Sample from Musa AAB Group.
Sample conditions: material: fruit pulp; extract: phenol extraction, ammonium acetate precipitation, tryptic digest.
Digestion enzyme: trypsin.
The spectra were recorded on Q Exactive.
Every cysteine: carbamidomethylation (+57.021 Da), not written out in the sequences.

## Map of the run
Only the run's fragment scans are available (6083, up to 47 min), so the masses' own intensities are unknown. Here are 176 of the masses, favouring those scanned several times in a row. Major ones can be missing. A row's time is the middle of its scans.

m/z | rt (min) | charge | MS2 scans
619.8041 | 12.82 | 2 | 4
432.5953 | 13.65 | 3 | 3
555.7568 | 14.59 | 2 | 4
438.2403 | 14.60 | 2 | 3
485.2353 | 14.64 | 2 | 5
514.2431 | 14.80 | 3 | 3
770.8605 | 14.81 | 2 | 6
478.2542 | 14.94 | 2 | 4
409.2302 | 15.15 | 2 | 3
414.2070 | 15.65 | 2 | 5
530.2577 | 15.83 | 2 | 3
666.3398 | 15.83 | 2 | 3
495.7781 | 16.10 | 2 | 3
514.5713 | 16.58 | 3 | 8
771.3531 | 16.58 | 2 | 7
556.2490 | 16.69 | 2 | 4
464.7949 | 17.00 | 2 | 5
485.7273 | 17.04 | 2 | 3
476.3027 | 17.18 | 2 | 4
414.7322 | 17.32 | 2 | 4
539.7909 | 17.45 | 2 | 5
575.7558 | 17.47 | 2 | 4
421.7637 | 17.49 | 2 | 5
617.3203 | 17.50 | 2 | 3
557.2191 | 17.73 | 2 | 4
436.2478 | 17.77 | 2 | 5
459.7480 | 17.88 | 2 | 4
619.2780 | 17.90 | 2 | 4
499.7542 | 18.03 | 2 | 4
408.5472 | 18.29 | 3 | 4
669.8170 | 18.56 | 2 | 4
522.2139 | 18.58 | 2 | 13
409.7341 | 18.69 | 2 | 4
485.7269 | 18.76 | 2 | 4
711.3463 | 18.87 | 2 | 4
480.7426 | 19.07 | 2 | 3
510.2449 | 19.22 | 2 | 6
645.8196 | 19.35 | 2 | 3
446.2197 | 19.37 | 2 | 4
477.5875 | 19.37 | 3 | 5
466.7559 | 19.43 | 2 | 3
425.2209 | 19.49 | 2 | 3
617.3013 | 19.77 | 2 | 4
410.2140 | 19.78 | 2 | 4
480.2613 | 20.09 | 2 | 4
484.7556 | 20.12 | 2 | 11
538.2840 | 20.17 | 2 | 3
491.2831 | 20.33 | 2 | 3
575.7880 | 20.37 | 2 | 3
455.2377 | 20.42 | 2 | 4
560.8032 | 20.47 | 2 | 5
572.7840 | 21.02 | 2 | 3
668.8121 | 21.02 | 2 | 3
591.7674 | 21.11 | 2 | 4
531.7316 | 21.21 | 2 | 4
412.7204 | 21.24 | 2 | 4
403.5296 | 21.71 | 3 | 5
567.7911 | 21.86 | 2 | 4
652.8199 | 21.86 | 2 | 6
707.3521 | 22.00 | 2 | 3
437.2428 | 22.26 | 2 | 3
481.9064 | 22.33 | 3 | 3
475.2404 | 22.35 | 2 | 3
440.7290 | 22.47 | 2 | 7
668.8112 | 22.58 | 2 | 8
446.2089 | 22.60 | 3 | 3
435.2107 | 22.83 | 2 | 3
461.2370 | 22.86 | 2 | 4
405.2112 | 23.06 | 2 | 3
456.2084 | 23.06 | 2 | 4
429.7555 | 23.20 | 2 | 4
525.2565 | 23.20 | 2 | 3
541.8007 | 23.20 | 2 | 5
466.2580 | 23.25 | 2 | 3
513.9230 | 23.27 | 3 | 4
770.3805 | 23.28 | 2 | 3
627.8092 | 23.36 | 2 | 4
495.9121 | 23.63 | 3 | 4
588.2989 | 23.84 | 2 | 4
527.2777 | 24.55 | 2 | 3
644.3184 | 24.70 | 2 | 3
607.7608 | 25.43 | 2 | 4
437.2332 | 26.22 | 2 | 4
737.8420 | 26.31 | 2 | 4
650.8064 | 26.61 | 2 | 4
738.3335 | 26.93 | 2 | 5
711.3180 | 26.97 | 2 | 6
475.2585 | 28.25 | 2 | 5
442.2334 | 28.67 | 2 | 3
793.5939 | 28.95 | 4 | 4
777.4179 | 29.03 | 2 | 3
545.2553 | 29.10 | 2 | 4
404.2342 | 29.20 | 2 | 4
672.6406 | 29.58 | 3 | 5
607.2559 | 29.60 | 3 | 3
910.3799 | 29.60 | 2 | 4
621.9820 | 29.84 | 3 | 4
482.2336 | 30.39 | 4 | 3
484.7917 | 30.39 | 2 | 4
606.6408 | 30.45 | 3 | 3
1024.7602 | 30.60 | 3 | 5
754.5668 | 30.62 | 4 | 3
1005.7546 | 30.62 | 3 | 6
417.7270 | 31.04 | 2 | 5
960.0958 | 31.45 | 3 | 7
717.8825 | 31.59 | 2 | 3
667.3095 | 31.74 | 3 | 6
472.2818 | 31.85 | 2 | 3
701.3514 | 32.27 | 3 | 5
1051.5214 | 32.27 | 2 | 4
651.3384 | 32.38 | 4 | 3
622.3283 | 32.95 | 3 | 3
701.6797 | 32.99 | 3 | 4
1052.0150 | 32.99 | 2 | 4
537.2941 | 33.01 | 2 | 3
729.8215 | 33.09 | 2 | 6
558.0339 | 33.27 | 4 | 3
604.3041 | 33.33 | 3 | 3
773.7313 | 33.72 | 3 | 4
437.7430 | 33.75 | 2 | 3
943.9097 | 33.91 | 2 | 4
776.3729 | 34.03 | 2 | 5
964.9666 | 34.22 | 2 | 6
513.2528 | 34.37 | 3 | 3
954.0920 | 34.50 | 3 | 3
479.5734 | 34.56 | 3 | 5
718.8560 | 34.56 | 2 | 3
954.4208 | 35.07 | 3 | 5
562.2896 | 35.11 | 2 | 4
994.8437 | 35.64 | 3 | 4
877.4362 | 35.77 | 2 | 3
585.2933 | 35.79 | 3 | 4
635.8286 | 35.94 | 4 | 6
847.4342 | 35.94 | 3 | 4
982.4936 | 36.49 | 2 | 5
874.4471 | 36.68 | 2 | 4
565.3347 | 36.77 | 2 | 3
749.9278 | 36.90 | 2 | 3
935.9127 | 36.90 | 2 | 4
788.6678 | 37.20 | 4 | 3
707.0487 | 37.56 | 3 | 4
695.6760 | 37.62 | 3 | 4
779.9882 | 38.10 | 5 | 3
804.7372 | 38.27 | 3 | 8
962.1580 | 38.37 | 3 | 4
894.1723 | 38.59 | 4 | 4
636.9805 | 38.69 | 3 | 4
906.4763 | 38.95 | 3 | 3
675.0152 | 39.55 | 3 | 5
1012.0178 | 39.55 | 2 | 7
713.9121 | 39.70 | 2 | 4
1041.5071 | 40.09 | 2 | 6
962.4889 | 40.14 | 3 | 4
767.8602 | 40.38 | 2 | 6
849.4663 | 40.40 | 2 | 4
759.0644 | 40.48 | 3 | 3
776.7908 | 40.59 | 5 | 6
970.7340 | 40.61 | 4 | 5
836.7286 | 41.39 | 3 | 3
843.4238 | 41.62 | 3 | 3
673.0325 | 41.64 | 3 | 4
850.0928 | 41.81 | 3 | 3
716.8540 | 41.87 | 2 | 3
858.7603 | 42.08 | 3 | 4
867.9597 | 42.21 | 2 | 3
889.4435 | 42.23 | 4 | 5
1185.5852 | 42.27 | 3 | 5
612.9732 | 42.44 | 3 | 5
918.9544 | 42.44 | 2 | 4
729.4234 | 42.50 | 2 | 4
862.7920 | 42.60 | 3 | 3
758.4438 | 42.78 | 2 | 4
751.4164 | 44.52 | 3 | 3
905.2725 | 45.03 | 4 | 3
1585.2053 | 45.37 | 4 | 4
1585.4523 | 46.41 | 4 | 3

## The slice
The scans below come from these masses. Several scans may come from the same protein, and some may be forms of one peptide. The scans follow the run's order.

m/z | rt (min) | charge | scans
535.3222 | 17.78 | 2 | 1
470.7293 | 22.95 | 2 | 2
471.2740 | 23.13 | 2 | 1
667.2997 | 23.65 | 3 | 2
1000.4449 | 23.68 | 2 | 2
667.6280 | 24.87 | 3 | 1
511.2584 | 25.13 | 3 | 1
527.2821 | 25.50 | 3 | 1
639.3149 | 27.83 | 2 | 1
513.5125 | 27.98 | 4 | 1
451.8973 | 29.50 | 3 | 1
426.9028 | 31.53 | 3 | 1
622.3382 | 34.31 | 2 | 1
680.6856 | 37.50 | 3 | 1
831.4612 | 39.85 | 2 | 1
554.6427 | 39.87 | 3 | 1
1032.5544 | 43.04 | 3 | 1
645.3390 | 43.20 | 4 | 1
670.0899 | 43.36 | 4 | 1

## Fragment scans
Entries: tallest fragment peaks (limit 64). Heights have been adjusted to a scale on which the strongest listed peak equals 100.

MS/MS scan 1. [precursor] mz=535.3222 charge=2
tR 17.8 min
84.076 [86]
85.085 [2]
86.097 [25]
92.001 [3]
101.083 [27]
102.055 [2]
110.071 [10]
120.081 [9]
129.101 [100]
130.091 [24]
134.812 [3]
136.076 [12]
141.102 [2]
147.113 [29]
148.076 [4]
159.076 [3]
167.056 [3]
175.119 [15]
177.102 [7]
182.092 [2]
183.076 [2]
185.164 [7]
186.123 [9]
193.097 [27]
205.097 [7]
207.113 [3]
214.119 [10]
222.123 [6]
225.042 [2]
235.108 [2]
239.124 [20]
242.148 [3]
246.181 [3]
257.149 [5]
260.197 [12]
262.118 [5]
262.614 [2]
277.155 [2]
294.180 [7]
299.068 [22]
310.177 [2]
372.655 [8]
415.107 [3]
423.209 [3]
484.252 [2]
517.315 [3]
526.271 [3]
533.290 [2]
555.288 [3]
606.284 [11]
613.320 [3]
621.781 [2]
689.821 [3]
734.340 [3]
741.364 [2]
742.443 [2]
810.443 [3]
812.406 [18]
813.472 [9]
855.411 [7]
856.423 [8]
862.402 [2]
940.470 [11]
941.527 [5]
Matched peaks: L/I immonium at 86.10; y1-H2O at 129.10; y1 at 147.11; y2 at 260.20; b6++ at 277.16; y8 at 742.44; b9 at 810.44; y9 at 813.47; y10 at 941.53
Sequences that fit: {"KQAGPASAVIK": "90%"}
Protein: Protein disulfide-isomerase (GSMUA_294030.1, A0A804HSF4, Musa acuminata)

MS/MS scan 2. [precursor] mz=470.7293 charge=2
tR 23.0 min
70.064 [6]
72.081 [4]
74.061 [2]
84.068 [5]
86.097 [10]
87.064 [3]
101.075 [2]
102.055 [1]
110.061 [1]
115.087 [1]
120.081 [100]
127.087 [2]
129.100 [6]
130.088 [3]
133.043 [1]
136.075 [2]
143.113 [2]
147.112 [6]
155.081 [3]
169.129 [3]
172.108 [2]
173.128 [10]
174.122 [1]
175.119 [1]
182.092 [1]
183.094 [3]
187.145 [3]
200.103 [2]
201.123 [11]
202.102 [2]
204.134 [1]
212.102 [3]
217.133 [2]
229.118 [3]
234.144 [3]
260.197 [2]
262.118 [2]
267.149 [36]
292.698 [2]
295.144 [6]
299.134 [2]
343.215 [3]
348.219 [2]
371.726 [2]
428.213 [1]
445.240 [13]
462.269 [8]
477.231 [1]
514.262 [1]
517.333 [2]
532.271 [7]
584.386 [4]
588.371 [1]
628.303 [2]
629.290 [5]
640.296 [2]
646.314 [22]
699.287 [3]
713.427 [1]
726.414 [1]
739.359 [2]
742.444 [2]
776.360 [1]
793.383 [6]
Matched peaks: P immonium at 70.06; F immonium at 120.08; y1-NH3 at 130.09; y1 at 147.11; int. PN at 212.10; y2 at 234.14; int. FN at 262.12; a2 at 267.15; b2 at 295.14; int. NSP at 299.13; y4-NH3 at 428.21; y4 at 445.24; y5-H2O at 514.26; y5 at 532.27; y6-H2O at 628.30; y6-NH3 at 629.29; y6 at 646.31; y7-NH3 at 776.36; y7 at 793.38
Sequences that fit: {"FFNSPNSK": "99%"}
Protein: Protein disulfide-isomerase (GSMUA_294030.1, A0A804HSF4, Musa acuminata)

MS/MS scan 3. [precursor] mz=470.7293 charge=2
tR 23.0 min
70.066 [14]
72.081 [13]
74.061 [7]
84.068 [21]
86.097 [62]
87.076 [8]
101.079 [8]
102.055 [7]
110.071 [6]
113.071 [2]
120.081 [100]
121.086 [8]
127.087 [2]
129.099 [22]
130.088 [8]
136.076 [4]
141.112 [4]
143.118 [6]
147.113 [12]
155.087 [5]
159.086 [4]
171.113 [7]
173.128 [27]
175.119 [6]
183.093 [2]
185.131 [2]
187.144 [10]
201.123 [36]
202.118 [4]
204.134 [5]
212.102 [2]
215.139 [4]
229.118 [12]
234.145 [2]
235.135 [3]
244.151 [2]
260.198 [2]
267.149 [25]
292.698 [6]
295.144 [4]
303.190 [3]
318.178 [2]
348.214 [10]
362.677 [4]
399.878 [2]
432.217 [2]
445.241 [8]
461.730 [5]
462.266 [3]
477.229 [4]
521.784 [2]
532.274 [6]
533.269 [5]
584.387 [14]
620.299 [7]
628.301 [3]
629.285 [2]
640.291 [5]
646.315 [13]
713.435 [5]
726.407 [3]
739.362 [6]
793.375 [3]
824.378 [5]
Same precursor as scan 2 and at about the same time. Shared peaks include scan 2's b2, y1, y2, y4, y5 and y6.
Matched peaks: P immonium at 70.07; F immonium at 120.08; y1-NH3 at 130.09; y1 at 147.11; y2 at 234.15; a2 at 267.15; b2 at 295.14; y4 at 445.24; y5 at 532.27; y6-H2O at 628.30; y6-NH3 at 629.29; y6 at 646.32
Sequences that fit: {"FFNSPNSK": "99%"}
Protein: Protein disulfide-isomerase (GSMUA_294030.1, A0A804HSF4, Musa acuminata)

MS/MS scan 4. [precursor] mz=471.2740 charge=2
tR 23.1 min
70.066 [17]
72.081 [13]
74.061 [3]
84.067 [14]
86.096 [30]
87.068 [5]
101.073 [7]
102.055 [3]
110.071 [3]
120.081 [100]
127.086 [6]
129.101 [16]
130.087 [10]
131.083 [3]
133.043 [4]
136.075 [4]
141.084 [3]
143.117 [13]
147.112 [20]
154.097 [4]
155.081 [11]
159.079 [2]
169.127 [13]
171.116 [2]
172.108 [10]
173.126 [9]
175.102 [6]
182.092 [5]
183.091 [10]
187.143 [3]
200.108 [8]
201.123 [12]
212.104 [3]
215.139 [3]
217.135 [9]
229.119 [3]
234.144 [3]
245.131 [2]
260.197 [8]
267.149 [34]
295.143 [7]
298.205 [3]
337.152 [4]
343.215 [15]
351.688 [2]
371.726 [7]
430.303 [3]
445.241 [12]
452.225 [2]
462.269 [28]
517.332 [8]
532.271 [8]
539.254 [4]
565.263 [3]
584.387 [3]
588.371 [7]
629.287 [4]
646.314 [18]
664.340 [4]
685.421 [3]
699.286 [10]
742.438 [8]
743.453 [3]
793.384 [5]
Compared with scan 1, the neutral mass is about 128.10 Da lighter. Shared peaks include that scan's y1, y2 and y8.
Matched peaks: P immonium at 70.07; V immonium at 72.08; L/I immonium at 86.10; y1-H2O at 129.10; y1-NH3 at 130.09; y1 at 147.11; a2 at 172.11; b2-H2O at 182.09; y2 at 260.20; b4-NH3 at 337.15; y7++ at 343.22; y8++ at 371.73; y4 at 430.30; prec-H2O++ at 462.27; y5 at 517.33; y6 at 588.37; b8-H2O at 664.34; y7 at 685.42; y8 at 742.44
Sequences that fit: {"QAGPASAVIK": "99%"}
Protein: Protein disulfide-isomerase (GSMUA_294030.1, A0A804HSF4, Musa acuminata)
Probably co-isolated: FFNSPNSK [z=2] - y2 at 234.14; b2 at 295.14; y4 at 445.24; y5 at 532.27; y6 at 646.31; y7 at 793.38

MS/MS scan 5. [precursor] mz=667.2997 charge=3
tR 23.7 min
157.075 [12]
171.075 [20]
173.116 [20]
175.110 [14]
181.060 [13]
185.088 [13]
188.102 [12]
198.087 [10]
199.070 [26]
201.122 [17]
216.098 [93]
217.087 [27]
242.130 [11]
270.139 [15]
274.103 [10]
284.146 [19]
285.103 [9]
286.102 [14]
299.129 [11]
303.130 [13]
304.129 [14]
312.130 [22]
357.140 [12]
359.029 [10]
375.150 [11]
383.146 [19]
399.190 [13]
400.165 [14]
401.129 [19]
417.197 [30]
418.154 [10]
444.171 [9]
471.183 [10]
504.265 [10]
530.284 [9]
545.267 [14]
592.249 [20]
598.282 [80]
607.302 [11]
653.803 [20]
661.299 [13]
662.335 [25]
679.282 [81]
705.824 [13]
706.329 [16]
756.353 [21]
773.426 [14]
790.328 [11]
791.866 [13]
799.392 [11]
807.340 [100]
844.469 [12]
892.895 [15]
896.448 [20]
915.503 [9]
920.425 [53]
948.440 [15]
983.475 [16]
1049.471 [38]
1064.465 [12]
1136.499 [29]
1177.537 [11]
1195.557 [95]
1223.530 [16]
Matched peaks: a2 at 188.10; b2-H2O at 198.09; b2-NH3 at 199.07; b2 at 216.10; int. SDA at 274.10; b3-NH3 at 286.10; b3 at 303.13; int. SDAT at 375.15; b4-NH3 at 401.13; b4 at 418.15; b5-H2O at 471.18; y4 at 504.27; y11++ at 598.28; y12-NH3++ at 653.80; prec-H2O+++ at 661.30; y6 at 662.34; y13++ at 705.82; y13++ isotope at 706.33; y14++ at 756.35; y15++ at 791.87; y7 at 799.39; y17++ at 892.90; y8 at 896.45; y9 at 983.48; y11-H2O at 1177.54; y11 at 1195.56
Sequences that fit: {"TNSDATSQPDSPHSAKDEL": "99%"}
Protein: Protein disulfide-isomerase (GSMUA_294030.1, A0A804HSF4, Musa acuminata)

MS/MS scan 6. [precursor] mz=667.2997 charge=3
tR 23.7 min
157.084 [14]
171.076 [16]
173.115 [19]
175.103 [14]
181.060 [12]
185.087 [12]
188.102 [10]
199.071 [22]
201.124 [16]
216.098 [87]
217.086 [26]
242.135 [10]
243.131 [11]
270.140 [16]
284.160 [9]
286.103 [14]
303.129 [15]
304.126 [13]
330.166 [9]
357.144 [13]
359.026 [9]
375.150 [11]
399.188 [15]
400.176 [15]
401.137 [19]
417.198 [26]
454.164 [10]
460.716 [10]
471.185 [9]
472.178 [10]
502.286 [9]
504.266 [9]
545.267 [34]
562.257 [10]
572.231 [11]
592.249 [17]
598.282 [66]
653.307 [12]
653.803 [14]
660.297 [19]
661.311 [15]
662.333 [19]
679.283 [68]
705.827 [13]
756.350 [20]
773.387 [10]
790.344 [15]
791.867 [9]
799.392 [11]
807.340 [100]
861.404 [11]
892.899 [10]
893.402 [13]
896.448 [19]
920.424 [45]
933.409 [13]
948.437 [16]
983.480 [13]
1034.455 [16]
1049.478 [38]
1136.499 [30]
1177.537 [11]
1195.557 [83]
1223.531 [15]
The same precursor as scan 5 and at about the same time. Shared peaks include scan 5's y8, y9, y11, y11++, y13++, y14++, y15++ and y17++.
Matched peaks: a2 at 188.10; b2-NH3 at 199.07; b2 at 216.10; y2-H2O at 243.13; b3-NH3 at 286.10; b3 at 303.13; int. SDAT at 375.15; b5-H2O at 471.19; y4 at 504.27; b6-H2O at 572.23; y11++ at 598.28; y12-H2O++ at 653.31; y12-NH3++ at 653.80; y6 at 662.33; y13++ at 705.83; y14++ at 756.35; y15++ at 791.87; y7 at 799.39; y17++ at 892.90; y17++ isotope at 893.40; y8 at 896.45; y9 at 983.48; y11-H2O at 1177.54; y11 at 1195.56
Sequences that fit: {"TNSDATSQPDSPHSAKDEL": "99%"}
Protein: Protein disulfide-isomerase (GSMUA_294030.1, A0A804HSF4, Musa acuminata)

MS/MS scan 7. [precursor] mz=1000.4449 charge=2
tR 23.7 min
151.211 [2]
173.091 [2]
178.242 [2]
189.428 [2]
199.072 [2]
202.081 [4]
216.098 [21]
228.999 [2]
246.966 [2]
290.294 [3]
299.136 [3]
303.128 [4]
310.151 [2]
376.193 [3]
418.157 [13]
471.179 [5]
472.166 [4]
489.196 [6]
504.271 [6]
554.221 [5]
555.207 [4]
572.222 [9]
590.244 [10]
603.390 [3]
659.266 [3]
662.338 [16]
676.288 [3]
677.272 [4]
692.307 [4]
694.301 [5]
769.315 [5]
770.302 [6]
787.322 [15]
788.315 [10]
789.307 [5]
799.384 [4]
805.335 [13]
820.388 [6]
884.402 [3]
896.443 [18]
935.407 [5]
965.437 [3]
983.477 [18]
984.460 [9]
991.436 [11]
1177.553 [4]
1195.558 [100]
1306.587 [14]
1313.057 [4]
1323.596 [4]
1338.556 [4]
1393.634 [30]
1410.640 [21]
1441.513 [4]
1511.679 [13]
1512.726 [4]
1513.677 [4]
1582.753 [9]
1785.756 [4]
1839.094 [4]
The same neutral mass as scan 5, in a different charge state and at about the same time. Shared peaks include scan 5's b3, b4, y4, y6, y7, y8, y9 and y11.
Matched peaks: int. AT at 173.09; b2-NH3 at 199.07; int. NS at 202.08; b2 at 216.10; b3 at 303.13; b4 at 418.16; b5-H2O at 471.18; b5-NH3 at 472.17; b5 at 489.20; y4 at 504.27; b6-H2O at 572.22; b6 at 590.24; b7-H2O at 659.27; y6 at 662.34; b7 at 677.27; b8-H2O at 787.32; b8-NH3 at 788.32; y7 at 799.38; b8 at 805.34; y17-NH3++ at 884.40; y8 at 896.44; y9 at 983.48; prec-H2O++ at 991.44; y11-H2O at 1177.55; y11 at 1195.56; y12-NH3 at 1306.59; y12 at 1323.60; b13 at 1338.56; y13-NH3 at 1393.63; y13 at 1410.64; y14 at 1511.68; y15 at 1582.75
Sequences that fit: {"TNSDATSQPDSPHSAKDEL": "99%"}
Protein: Protein disulfide-isomerase (GSMUA_294030.1, A0A804HSF4, Musa acuminata)

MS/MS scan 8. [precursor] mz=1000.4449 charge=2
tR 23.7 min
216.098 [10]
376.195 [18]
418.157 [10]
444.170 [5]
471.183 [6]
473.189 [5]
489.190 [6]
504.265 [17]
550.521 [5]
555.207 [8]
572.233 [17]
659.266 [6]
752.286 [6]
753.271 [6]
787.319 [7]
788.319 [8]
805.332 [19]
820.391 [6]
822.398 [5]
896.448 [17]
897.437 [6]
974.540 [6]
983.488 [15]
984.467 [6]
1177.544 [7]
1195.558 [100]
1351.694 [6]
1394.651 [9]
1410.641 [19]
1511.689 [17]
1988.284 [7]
The same precursor as scan 7 and at about the same time. Recurring here: that scan's b5, b8, y4, y8, y9, y11, y13 and y14.
Matched peaks: b2 at 216.10; b4 at 418.16; b5-H2O at 471.18; b5 at 489.19; y4 at 504.27; b6-H2O at 572.23; b7-H2O at 659.27; b8-H2O at 787.32; b8 at 805.33; y8 at 896.45; y9 at 983.49; y11-H2O at 1177.54; y11 at 1195.56; y13 at 1410.64; y14 at 1511.69
Sequences that fit: {"TNSDATSQPDSPHSAKDEL": "90%"}
Protein: Protein disulfide-isomerase (GSMUA_294030.1, A0A804HSF4, Musa acuminata)

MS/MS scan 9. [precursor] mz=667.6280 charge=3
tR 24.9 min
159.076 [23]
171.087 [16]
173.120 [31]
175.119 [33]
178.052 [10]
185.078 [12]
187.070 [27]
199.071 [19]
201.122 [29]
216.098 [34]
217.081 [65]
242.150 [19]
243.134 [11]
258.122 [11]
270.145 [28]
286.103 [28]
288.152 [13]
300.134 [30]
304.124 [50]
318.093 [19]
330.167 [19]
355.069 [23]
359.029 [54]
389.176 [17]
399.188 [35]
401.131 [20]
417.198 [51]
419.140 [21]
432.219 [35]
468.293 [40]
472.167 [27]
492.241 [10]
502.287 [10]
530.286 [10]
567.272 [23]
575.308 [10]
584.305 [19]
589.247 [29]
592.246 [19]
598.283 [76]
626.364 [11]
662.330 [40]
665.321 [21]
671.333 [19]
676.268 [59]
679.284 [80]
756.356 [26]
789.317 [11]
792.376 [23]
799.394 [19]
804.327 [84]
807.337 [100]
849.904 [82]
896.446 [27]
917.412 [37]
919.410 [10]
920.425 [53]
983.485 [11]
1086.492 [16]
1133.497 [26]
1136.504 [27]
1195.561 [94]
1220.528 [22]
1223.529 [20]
Compared with scan 5, the neutral mass is about 0.98 Da heavier. Recurring here: scan 5's y6, y7, y8, y9, y11, y11++ and y14++. Shifted by that mass: that scan's b2 to 217.08, b4 to 419.14.
Matched peaks: b2-H2O at 199.07; b2 at 217.08; y2-H2O at 243.13; b3-H2O at 286.10; y5++ at 288.15; int. N(deam)SD at 318.09; b4-H2O at 401.13; b4 at 419.14; b5-H2O at 472.17; y9++ at 492.24; y5 at 575.31; y11++ at 598.28; y6 at 662.33; y14++ at 756.36; y7 at 799.39; y8 at 896.45; y9 at 983.49; y11 at 1195.56
Sequences that fit: {"TN(deam)SDATSQPDSPHSAKDEL": "95%"}
Protein: Protein disulfide-isomerase (GSMUA_294030.1, A0A804HSF4, Musa acuminata)

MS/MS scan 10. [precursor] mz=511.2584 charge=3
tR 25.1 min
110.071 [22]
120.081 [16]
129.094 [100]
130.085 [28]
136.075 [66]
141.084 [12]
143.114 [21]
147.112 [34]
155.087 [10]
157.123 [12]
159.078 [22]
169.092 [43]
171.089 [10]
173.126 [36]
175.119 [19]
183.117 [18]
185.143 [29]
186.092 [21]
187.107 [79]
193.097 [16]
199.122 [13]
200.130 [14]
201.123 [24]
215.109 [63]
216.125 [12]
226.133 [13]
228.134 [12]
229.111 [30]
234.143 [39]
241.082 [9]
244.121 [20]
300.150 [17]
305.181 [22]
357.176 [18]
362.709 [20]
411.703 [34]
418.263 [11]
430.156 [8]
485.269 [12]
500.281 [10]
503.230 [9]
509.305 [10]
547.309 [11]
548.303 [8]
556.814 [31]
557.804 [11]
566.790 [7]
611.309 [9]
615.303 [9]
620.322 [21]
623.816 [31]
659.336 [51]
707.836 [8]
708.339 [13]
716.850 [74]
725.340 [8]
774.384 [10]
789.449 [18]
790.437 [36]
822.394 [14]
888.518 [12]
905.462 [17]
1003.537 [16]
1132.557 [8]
Matched peaks: y1-NH3 at 130.09; y1 at 147.11; a2 at 187.11; y4-NH3++ at 201.12; y2 at 234.14; y3 at 305.18; y4 at 418.26; int. DANE at 430.16; int. NKEL at 485.27; y5 at 547.31; y10++ at 566.79; y11-NH3++ at 615.30; y11++ at 623.82; y12++ at 659.34; y13-H2O++ at 707.84; y13-NH3++ at 708.34; y13++ at 716.85; y7 at 789.45; y8 at 888.52; y9 at 1003.54
Sequences that fit: {"VDANEDVNKELASK": "99%"}
Protein: Protein disulfide-isomerase (GSMUA_294030.1, A0A804HSF4, Musa acuminata)

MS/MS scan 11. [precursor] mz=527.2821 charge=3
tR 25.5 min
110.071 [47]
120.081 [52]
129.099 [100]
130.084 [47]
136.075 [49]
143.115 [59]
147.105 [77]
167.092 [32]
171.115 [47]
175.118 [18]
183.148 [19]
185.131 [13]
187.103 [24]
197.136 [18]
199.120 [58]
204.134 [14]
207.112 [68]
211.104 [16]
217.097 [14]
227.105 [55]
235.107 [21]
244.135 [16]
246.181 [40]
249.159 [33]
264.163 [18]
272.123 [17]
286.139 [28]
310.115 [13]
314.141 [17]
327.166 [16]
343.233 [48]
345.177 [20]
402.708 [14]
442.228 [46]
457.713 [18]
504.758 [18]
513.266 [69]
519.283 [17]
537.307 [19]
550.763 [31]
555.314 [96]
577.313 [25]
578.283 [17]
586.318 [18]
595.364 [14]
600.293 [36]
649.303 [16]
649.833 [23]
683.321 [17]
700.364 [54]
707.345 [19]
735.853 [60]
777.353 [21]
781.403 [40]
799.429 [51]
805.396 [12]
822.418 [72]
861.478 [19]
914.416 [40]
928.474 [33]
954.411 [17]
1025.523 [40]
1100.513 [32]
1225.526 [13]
Matched peaks: y1-NH3 at 130.08; y2 at 246.18; b3-H2O at 327.17; y3 at 343.23; b3 at 345.18; b4 at 442.23; y9-NH3++ at 504.76; y9++ at 513.27; b5-H2O at 537.31; b5 at 555.31; y5 at 586.32; y6 at 700.36; b7 at 781.40; y7 at 799.43; y8 at 928.47; y9 at 1025.52
Sequences that fit: {"KSEPIPEVNNEPVK": "99%"}
Protein: Protein disulfide-isomerase (GSMUA_294030.1, A0A804HSF4, Musa acuminata)

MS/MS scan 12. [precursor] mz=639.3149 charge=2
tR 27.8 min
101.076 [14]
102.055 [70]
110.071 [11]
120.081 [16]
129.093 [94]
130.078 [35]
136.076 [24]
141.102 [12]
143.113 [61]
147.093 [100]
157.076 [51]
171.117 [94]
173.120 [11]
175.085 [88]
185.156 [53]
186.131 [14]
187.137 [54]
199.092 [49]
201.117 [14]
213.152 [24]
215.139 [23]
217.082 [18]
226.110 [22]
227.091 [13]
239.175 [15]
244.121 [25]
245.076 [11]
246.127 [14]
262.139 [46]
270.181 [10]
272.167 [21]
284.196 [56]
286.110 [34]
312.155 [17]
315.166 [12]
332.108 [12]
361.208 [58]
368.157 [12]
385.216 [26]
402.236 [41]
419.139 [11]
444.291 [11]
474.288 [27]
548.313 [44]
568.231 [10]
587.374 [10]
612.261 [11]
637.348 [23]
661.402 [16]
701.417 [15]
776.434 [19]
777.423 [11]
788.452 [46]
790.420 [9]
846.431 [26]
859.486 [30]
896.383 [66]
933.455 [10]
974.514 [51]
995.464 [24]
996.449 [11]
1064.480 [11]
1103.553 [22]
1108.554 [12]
Matched peaks: E immonium at 102.06; y2 at 262.14; y3 at 361.21; b4 at 419.14; y4 at 474.29; y5 at 587.37; y6 at 701.42; y7 at 788.45; y8 at 859.49; y9 at 974.51; y10 at 1103.55
Sequences that fit: {"SSEDASNLIVDK": "99%"}
Protein: Protein disulfide-isomerase (GSMUA_294030.1, A0A804HSF4, Musa acuminata)

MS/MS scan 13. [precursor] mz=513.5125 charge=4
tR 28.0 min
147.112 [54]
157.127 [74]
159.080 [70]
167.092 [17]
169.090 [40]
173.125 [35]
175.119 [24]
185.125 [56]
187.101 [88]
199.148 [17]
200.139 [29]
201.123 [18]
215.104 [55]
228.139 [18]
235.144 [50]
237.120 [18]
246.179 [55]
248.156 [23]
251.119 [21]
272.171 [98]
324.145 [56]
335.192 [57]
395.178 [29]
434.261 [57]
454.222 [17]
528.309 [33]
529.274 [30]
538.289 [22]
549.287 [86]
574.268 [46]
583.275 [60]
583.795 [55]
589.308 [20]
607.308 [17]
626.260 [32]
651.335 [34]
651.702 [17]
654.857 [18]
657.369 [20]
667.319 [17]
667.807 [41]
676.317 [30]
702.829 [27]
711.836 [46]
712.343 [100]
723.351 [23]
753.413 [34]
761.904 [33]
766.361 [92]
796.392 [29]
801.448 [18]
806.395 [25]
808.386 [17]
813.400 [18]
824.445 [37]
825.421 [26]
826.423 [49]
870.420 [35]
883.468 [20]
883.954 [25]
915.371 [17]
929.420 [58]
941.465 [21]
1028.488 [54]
Compared with scan 10, the neutral mass is about 519.27 Da heavier. Shared peaks include scan 10's y1. Shifted by that mass, divided by the ion's charge: that scan's y2 to 753.41 (y6 here), y3 to 824.45 (y7 here), y10++ to 826.42 (y14++ here), y11++ to 883.47 (y15++ here).
Matched peaks: y1 at 147.11; b2 at 215.10; y2 at 246.18; y4 at 538.29; y15+++ at 589.31; y17+++ at 651.34; y11++ at 654.86; y6 at 753.41; y13++ at 761.90; y7 at 824.45; y14++ at 826.42; y15++ at 883.47
Sequences that fit: {"VDANEDVNKELASKYEVK": "99%"}
Protein: Protein disulfide-isomerase (GSMUA_294030.1, A0A804HSF4, Musa acuminata)
Probably co-isolated: LAWHSAGTYDVSTK [z=3] - y3 at 335.19; y4 at 434.26; y5 at 549.29; b7 at 723.35; y7 at 813.40; y8 at 870.42; y10 at 1028.49

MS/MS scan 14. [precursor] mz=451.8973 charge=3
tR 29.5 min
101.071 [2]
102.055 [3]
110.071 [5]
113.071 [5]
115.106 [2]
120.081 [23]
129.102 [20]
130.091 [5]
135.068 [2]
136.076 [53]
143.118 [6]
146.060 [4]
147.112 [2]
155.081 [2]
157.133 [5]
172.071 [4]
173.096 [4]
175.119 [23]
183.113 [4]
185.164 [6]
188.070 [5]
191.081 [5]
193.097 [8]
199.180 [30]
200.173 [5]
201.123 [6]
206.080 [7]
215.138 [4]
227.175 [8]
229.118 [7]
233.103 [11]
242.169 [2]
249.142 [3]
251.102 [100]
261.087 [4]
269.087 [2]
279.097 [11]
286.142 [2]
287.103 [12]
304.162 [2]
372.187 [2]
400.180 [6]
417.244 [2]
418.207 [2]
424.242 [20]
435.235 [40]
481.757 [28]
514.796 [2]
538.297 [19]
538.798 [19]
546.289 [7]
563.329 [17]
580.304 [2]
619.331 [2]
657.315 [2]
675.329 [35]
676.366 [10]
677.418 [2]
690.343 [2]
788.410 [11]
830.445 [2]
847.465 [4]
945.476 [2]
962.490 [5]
Matched peaks: Y immonium at 136.08; int. GN at 172.07; y1 at 175.12; int. ID-CO at 201.12; int. ID at 229.12; a2 at 251.10; b2-H2O at 261.09; b2 at 279.10; int. IDG at 286.14; int. IDGN at 400.18; y3-NH3 at 418.21; y7++ at 424.24; y3 at 435.24; y8++ at 481.76; y9++ at 538.30; y9++ isotope at 538.80; y4 at 563.33; y7-NH3 at 830.45; y8-NH3 at 945.48
Sequences that fit: {"DYIDGNLKPYR": "99%"}
Protein: Protein disulfide-isomerase (GSMUA_294030.1, A0A804HSF4, Musa acuminata)

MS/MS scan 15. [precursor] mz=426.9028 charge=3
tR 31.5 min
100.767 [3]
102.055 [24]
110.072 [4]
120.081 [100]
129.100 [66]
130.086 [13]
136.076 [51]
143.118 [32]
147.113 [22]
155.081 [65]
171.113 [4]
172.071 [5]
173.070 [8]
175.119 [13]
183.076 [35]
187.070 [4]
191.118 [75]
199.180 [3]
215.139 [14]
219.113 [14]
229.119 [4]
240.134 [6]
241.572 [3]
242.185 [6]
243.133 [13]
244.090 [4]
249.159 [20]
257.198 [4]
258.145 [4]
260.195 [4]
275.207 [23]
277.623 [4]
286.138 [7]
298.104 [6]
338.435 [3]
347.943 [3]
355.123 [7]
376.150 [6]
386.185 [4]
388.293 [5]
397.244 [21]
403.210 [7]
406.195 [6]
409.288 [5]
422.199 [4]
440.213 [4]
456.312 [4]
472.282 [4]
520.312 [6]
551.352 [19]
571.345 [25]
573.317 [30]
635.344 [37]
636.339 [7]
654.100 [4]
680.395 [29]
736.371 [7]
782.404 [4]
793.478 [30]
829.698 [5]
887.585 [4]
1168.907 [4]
Matched peaks: a1 at 102.06; y1-H2O at 129.10; y1-NH3 at 130.09; Y immonium at 136.08; y1 at 147.11; b2-H2O at 183.08; int. ADG at 244.09; y2-H2O at 257.20; y2 at 275.21; int. DGI at 286.14; b3-H2O at 298.10; b4-H2O at 355.12; y3 at 388.29; y6++ at 397.24; int. IEY at 406.20; y4 at 551.35; y5 at 680.40; y6 at 793.48
Sequences that fit: {"EADGIIEYLKK": "99%"}
Protein: Protein disulfide-isomerase (GSMUA_294030.1, A0A804HSF4, Musa acuminata)

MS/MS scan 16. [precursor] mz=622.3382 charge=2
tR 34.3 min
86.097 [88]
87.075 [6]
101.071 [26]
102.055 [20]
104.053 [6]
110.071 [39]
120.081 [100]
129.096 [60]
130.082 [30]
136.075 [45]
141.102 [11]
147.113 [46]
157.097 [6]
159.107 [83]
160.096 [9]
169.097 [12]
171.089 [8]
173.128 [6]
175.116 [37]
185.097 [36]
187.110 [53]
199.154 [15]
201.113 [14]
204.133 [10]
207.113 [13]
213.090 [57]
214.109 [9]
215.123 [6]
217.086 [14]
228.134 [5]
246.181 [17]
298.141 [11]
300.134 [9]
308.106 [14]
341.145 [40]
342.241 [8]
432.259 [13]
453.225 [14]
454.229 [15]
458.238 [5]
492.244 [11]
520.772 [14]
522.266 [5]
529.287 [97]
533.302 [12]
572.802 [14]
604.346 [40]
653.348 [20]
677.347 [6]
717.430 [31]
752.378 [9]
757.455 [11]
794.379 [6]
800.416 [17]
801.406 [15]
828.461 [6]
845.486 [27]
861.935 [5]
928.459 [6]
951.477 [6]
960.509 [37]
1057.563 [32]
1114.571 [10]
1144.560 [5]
Matched peaks: L/I immonium at 86.10; Q immonium at 101.07; y1 at 147.11; b2-H2O at 169.10; b2 at 187.11; y2 at 246.18; int. PDQ at 341.15; y3 at 432.26; int. PDQI at 454.23; int. ATWV at 458.24; y9-NH3++ at 520.77; y9++ at 529.29; y4 at 533.30; y10++ at 572.80; y5 at 604.35; y6 at 717.43; y7-NH3 at 828.46; y7 at 845.49; y8 at 960.51; y9 at 1057.56
Sequences that fit: {"VSPDQIATWVK": "99%"}
Protein: Protein disulfide-isomerase (GSMUA_294030.1, A0A804HSF4, Musa acuminata)

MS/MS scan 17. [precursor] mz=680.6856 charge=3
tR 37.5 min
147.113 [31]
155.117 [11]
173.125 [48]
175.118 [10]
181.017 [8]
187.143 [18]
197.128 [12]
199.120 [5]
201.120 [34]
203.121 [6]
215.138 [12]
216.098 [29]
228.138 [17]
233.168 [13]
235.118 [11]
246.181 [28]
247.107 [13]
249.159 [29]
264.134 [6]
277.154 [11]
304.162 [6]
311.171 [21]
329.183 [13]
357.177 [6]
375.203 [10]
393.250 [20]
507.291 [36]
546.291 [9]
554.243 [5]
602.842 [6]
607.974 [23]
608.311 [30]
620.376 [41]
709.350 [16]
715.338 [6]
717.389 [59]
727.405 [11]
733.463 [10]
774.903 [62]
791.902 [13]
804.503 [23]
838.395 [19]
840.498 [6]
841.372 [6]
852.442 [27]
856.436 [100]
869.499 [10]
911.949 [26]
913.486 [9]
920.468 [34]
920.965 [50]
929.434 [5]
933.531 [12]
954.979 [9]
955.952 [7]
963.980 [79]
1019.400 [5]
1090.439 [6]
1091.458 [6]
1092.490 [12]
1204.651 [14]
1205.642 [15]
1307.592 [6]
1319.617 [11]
Matched peaks: y1 at 147.11; y3++ at 197.13; b2 at 201.12; int. SQ at 216.10; y2 at 246.18; b3-H2O at 311.17; b3 at 329.18; int. INF at 375.20; y3 at 393.25; y4 at 507.29; y5 at 620.38; y13++ at 717.39; y6 at 733.46; y14++ at 774.90; y7 at 804.50; y15++ at 856.44; y16-NH3++ at 911.95; y16++ at 920.47; y16++ isotope at 920.97; y8 at 933.53; y17-H2O++ at 954.98; y17++ at 963.98; b12 at 1307.59
Sequences that fit: {"LSQYDGDRTAEAIINFVK": "99%"}
Protein: Protein disulfide-isomerase (GSMUA_294030.1, A0A804HSF4, Musa acuminata)

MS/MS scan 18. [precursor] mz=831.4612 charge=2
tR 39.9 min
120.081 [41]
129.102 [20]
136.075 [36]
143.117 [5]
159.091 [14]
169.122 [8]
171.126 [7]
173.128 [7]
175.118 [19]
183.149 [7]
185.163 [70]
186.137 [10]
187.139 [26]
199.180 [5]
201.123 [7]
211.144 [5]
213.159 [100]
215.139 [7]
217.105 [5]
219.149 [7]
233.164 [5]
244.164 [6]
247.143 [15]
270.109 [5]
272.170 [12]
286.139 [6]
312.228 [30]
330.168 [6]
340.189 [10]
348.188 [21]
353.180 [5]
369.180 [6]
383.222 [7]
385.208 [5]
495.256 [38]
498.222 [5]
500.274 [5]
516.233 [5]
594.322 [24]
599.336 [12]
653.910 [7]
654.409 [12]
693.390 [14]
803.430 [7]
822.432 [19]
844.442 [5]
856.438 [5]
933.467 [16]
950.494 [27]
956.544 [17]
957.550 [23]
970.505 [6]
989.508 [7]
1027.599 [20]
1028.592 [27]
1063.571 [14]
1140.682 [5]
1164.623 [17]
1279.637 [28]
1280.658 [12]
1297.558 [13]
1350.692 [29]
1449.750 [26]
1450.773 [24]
Matched peaks: F immonium at 120.08; y1-H2O at 129.10; a2 at 185.16; b2 at 213.16; int. TL at 215.14; int. VF-CO at 219.15; int. VF at 247.14; int. VAD at 286.14; b3 at 312.23; y4 at 348.19; int. VVAD at 385.21; y5 at 495.26; y6 at 594.32; b6 at 599.34; y7 at 693.39; y8 at 822.43; y9-NH3 at 933.47; y9 at 950.49; y10 at 1063.57; y11 at 1164.62; y12 at 1279.64; y13 at 1350.69; y14 at 1449.75
Sequences that fit: {"IVVADTLQEVVFGSGK": "99%"}
Protein: Protein disulfide-isomerase (GSMUA_294030.1, A0A804HSF4, Musa acuminata)

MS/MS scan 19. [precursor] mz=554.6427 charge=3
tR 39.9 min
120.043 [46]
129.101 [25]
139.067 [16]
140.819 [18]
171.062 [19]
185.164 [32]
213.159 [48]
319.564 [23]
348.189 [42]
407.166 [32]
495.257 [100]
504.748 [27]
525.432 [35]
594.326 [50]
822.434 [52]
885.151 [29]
The same neutral mass as scan 18, in a different charge state and at about the same time. Recurring here: scan 18's b2, y4, y5, y6 and y8.
Matched peaks: y1-H2O at 129.10; a2 at 185.16; b2 at 213.16; y4 at 348.19; y5 at 495.26; y6 at 594.33; y8 at 822.43
Sequences that fit: {"IVVADTLQEVVFGSGK": "90%"}
Protein: Protein disulfide-isomerase (GSMUA_294030.1, A0A804HSF4, Musa acuminata)

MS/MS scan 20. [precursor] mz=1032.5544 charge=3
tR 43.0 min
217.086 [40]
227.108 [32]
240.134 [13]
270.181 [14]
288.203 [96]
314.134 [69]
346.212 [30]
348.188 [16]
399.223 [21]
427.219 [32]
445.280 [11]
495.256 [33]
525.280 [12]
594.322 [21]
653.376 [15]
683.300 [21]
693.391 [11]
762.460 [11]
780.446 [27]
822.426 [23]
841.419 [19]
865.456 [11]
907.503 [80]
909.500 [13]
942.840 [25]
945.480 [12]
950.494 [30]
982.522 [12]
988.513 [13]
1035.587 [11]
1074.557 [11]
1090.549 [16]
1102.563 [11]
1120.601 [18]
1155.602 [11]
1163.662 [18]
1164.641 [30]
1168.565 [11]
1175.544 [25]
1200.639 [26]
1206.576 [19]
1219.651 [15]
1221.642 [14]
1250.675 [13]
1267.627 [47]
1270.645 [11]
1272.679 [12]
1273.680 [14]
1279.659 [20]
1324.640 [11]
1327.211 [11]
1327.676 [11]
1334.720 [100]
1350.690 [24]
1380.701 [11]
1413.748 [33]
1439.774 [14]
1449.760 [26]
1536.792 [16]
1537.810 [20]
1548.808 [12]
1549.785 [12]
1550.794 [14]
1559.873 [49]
Matched peaks: b2 at 217.09; int. VVA at 270.18; b3 at 314.13; int. VVF at 346.21; y4 at 348.19; a4 at 399.22; b4 at 427.22; y5 at 495.26; y6 at 594.32; int. PEVNNE at 683.30; y7 at 693.39; y8 at 822.43; y9 at 950.49; y11 at 1164.64; b11 at 1206.58; y23++ at 1221.64; y12 at 1279.66; y25++ at 1334.72; y13 at 1350.69; y27++ at 1439.77; y14 at 1449.76; y15 at 1548.81
Sequences that fit: {"SEPIPEVNNEPVKIVVADTLQEVVFGSGK selected as M+1": "99%"}
Protein: Protein disulfide-isomerase (GSMUA_294030.1, A0A804HSF4, Musa acuminata)

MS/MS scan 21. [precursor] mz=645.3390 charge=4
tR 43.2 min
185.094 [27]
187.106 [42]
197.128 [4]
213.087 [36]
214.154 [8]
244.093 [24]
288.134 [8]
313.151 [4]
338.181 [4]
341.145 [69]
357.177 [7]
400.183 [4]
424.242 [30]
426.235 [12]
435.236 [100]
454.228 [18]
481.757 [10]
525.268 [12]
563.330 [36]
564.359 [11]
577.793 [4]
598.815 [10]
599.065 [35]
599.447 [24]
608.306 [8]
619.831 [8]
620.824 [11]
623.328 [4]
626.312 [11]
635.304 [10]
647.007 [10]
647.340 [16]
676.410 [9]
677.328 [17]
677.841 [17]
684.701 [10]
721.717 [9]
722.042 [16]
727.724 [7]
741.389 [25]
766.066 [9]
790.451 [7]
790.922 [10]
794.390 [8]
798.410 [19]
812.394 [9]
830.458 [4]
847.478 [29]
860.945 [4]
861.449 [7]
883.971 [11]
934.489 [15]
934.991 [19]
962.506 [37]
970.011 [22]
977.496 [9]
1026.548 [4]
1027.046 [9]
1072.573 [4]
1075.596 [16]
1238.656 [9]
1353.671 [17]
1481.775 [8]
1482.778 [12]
Against scan 14, this peptide measures about 1224.66 Da heavier. The peaks in common include that scan's y3, y4, y7++ and y8++.
Matched peaks: int. SP at 185.09; b2 at 187.11; int. PD at 213.09; int. DQ at 244.09; int. TW at 288.13; y2 at 338.18; int. PDQ at 341.15; int. DQI at 357.18; int. IDGN at 400.18; y7++ at 424.24; y3 at 435.24; int. PDQI at 454.23; y8++ at 481.76; int. PDQIA at 525.27; y4 at 563.33; y20++++ at 598.82; y10++ at 619.83; y15+++ at 623.33; int. PDQIAT at 626.31; y16+++ at 647.01; y16+++ isotope at 647.34; y5 at 676.41; y17+++ at 684.70; y12++ at 741.39; y6 at 790.45; y13++ at 790.92; y7-NH3 at 830.46; y7 at 847.48; y14++ at 883.97; y15++ at 934.49; y15++ isotope at 934.99; y8 at 962.51; y16++ at 970.01; y17++ at 1026.55; y17++ isotope at 1027.05; y9 at 1075.60; y10 at 1238.66; y11 at 1353.67; y12 at 1481.78; y12 isotope at 1482.78
Sequences that fit: {"VSPDQIATWVKDYIDGNLKPYR": "99%"}
Protein: Protein disulfide-isomerase (GSMUA_294030.1, A0A804HSF4, Musa acuminata)

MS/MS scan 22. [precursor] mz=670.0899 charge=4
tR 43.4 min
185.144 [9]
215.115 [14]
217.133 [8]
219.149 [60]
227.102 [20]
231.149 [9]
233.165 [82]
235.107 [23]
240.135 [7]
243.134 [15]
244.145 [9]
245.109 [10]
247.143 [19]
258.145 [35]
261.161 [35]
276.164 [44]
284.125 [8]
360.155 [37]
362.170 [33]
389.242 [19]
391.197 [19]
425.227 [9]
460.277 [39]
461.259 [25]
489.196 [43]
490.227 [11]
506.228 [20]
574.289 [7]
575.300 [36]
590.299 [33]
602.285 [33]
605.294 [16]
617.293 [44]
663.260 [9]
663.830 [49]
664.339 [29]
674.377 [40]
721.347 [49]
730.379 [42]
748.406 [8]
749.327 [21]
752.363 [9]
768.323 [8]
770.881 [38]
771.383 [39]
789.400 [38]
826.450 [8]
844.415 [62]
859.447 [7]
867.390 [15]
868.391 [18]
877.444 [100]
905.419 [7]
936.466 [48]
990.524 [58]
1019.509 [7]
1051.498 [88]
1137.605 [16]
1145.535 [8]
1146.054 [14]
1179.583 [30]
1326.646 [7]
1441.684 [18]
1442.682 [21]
Matched peaks: int. FV-CO at 219.15; a2 at 233.17; int. EL at 243.13; int. FV at 247.14; y2-H2O at 258.15; b2 at 261.16; int. PFD at 360.16; int. FVD at 362.17; y3 at 389.24; int. DFK at 391.20; y4 at 460.28; int. PFDE at 489.20; int. DFKD at 506.23; y5 at 575.30; y10++ at 590.30; int. PFDEL at 602.29; y11++ at 663.83; y6 at 674.38; y12++ at 721.35; b6 at 748.41; y13++ at 770.88; y7-H2O at 771.38; y7 at 789.40; y14++ at 844.42; b7-H2O at 859.45; b7 at 877.44; y8 at 936.47; b8 at 990.52; y9 at 1051.50; b9 at 1137.61; y10 at 1179.58; y11 at 1326.65; y12 at 1441.68; y12 isotope at 1442.68
Sequences that fit: {"LFKPFDELFVDFKDFDVDALEK": "99%"}
Protein: Protein disulfide-isomerase (GSMUA_294030.1, A0A804HSF4, Musa acuminata)

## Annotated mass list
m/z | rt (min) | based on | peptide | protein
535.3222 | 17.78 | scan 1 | KQAGPASAVIK | Protein disulfide-isomerase (A0A804HSF4)
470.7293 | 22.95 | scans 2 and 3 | FFNSPNSK | Protein disulfide-isomerase (A0A804HSF4)
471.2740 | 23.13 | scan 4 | QAGPASAVIK | Protein disulfide-isomerase (A0A804HSF4)
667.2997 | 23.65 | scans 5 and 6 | TNSDATSQPDSPHSAKDEL | Protein disulfide-isomerase (A0A804HSF4)
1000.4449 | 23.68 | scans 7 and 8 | TNSDATSQPDSPHSAKDEL | Protein disulfide-isomerase (A0A804HSF4)
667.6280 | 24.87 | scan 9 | TN(deam)SDATSQPDSPHSAKDEL | Protein disulfide-isomerase (A0A804HSF4)
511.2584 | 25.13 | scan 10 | VDANEDVNKELASK | Protein disulfide-isomerase (A0A804HSF4)
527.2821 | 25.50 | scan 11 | KSEPIPEVNNEPVK | Protein disulfide-isomerase (A0A804HSF4)
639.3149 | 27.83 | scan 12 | SSEDASNLIVDK | Protein disulfide-isomerase (A0A804HSF4)
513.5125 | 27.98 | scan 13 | VDANEDVNKELASKYEVK | Protein disulfide-isomerase (A0A804HSF4)
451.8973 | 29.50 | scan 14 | DYIDGNLKPYR | Protein disulfide-isomerase (A0A804HSF4)
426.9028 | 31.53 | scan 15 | EADGIIEYLKK | Protein disulfide-isomerase (A0A804HSF4)
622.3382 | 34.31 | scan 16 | VSPDQIATWVK | Protein disulfide-isomerase (A0A804HSF4)
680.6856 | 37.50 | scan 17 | LSQYDGDRTAEAIINFVK | Protein disulfide-isomerase (A0A804HSF4)
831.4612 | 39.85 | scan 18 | IVVADTLQEVVFGSGK | Protein disulfide-isomerase (A0A804HSF4)
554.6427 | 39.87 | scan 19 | IVVADTLQEVVFGSGK | Protein disulfide-isomerase (A0A804HSF4)
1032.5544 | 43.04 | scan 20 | SEPIPEVNNEPVKIVVADTLQEVVFGSGK selected as M+1 | Protein disulfide-isomerase (A0A804HSF4)
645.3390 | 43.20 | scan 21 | VSPDQIATWVKDYIDGNLKPYR | Protein disulfide-isomerase (A0A804HSF4)
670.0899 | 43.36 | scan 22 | LFKPFDELFVDFKDFDVDALEK | Protein disulfide-isomerase (A0A804HSF4)

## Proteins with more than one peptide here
- Scans 1, 2, 3, 4, 5, 6, 7, 8, 9, 10, 11, 12, 13, 14, 15, 16, 17, 18, 19, 20, 21 and 22: 16 peptides of Protein disulfide-isomerase (GSMUA_294030.1, A0A804HSF4, Musa acuminata). These scans cover residues 100-117, 140-172, 226-247, 273-280, 353-404 and 471-507 of its 507 residues.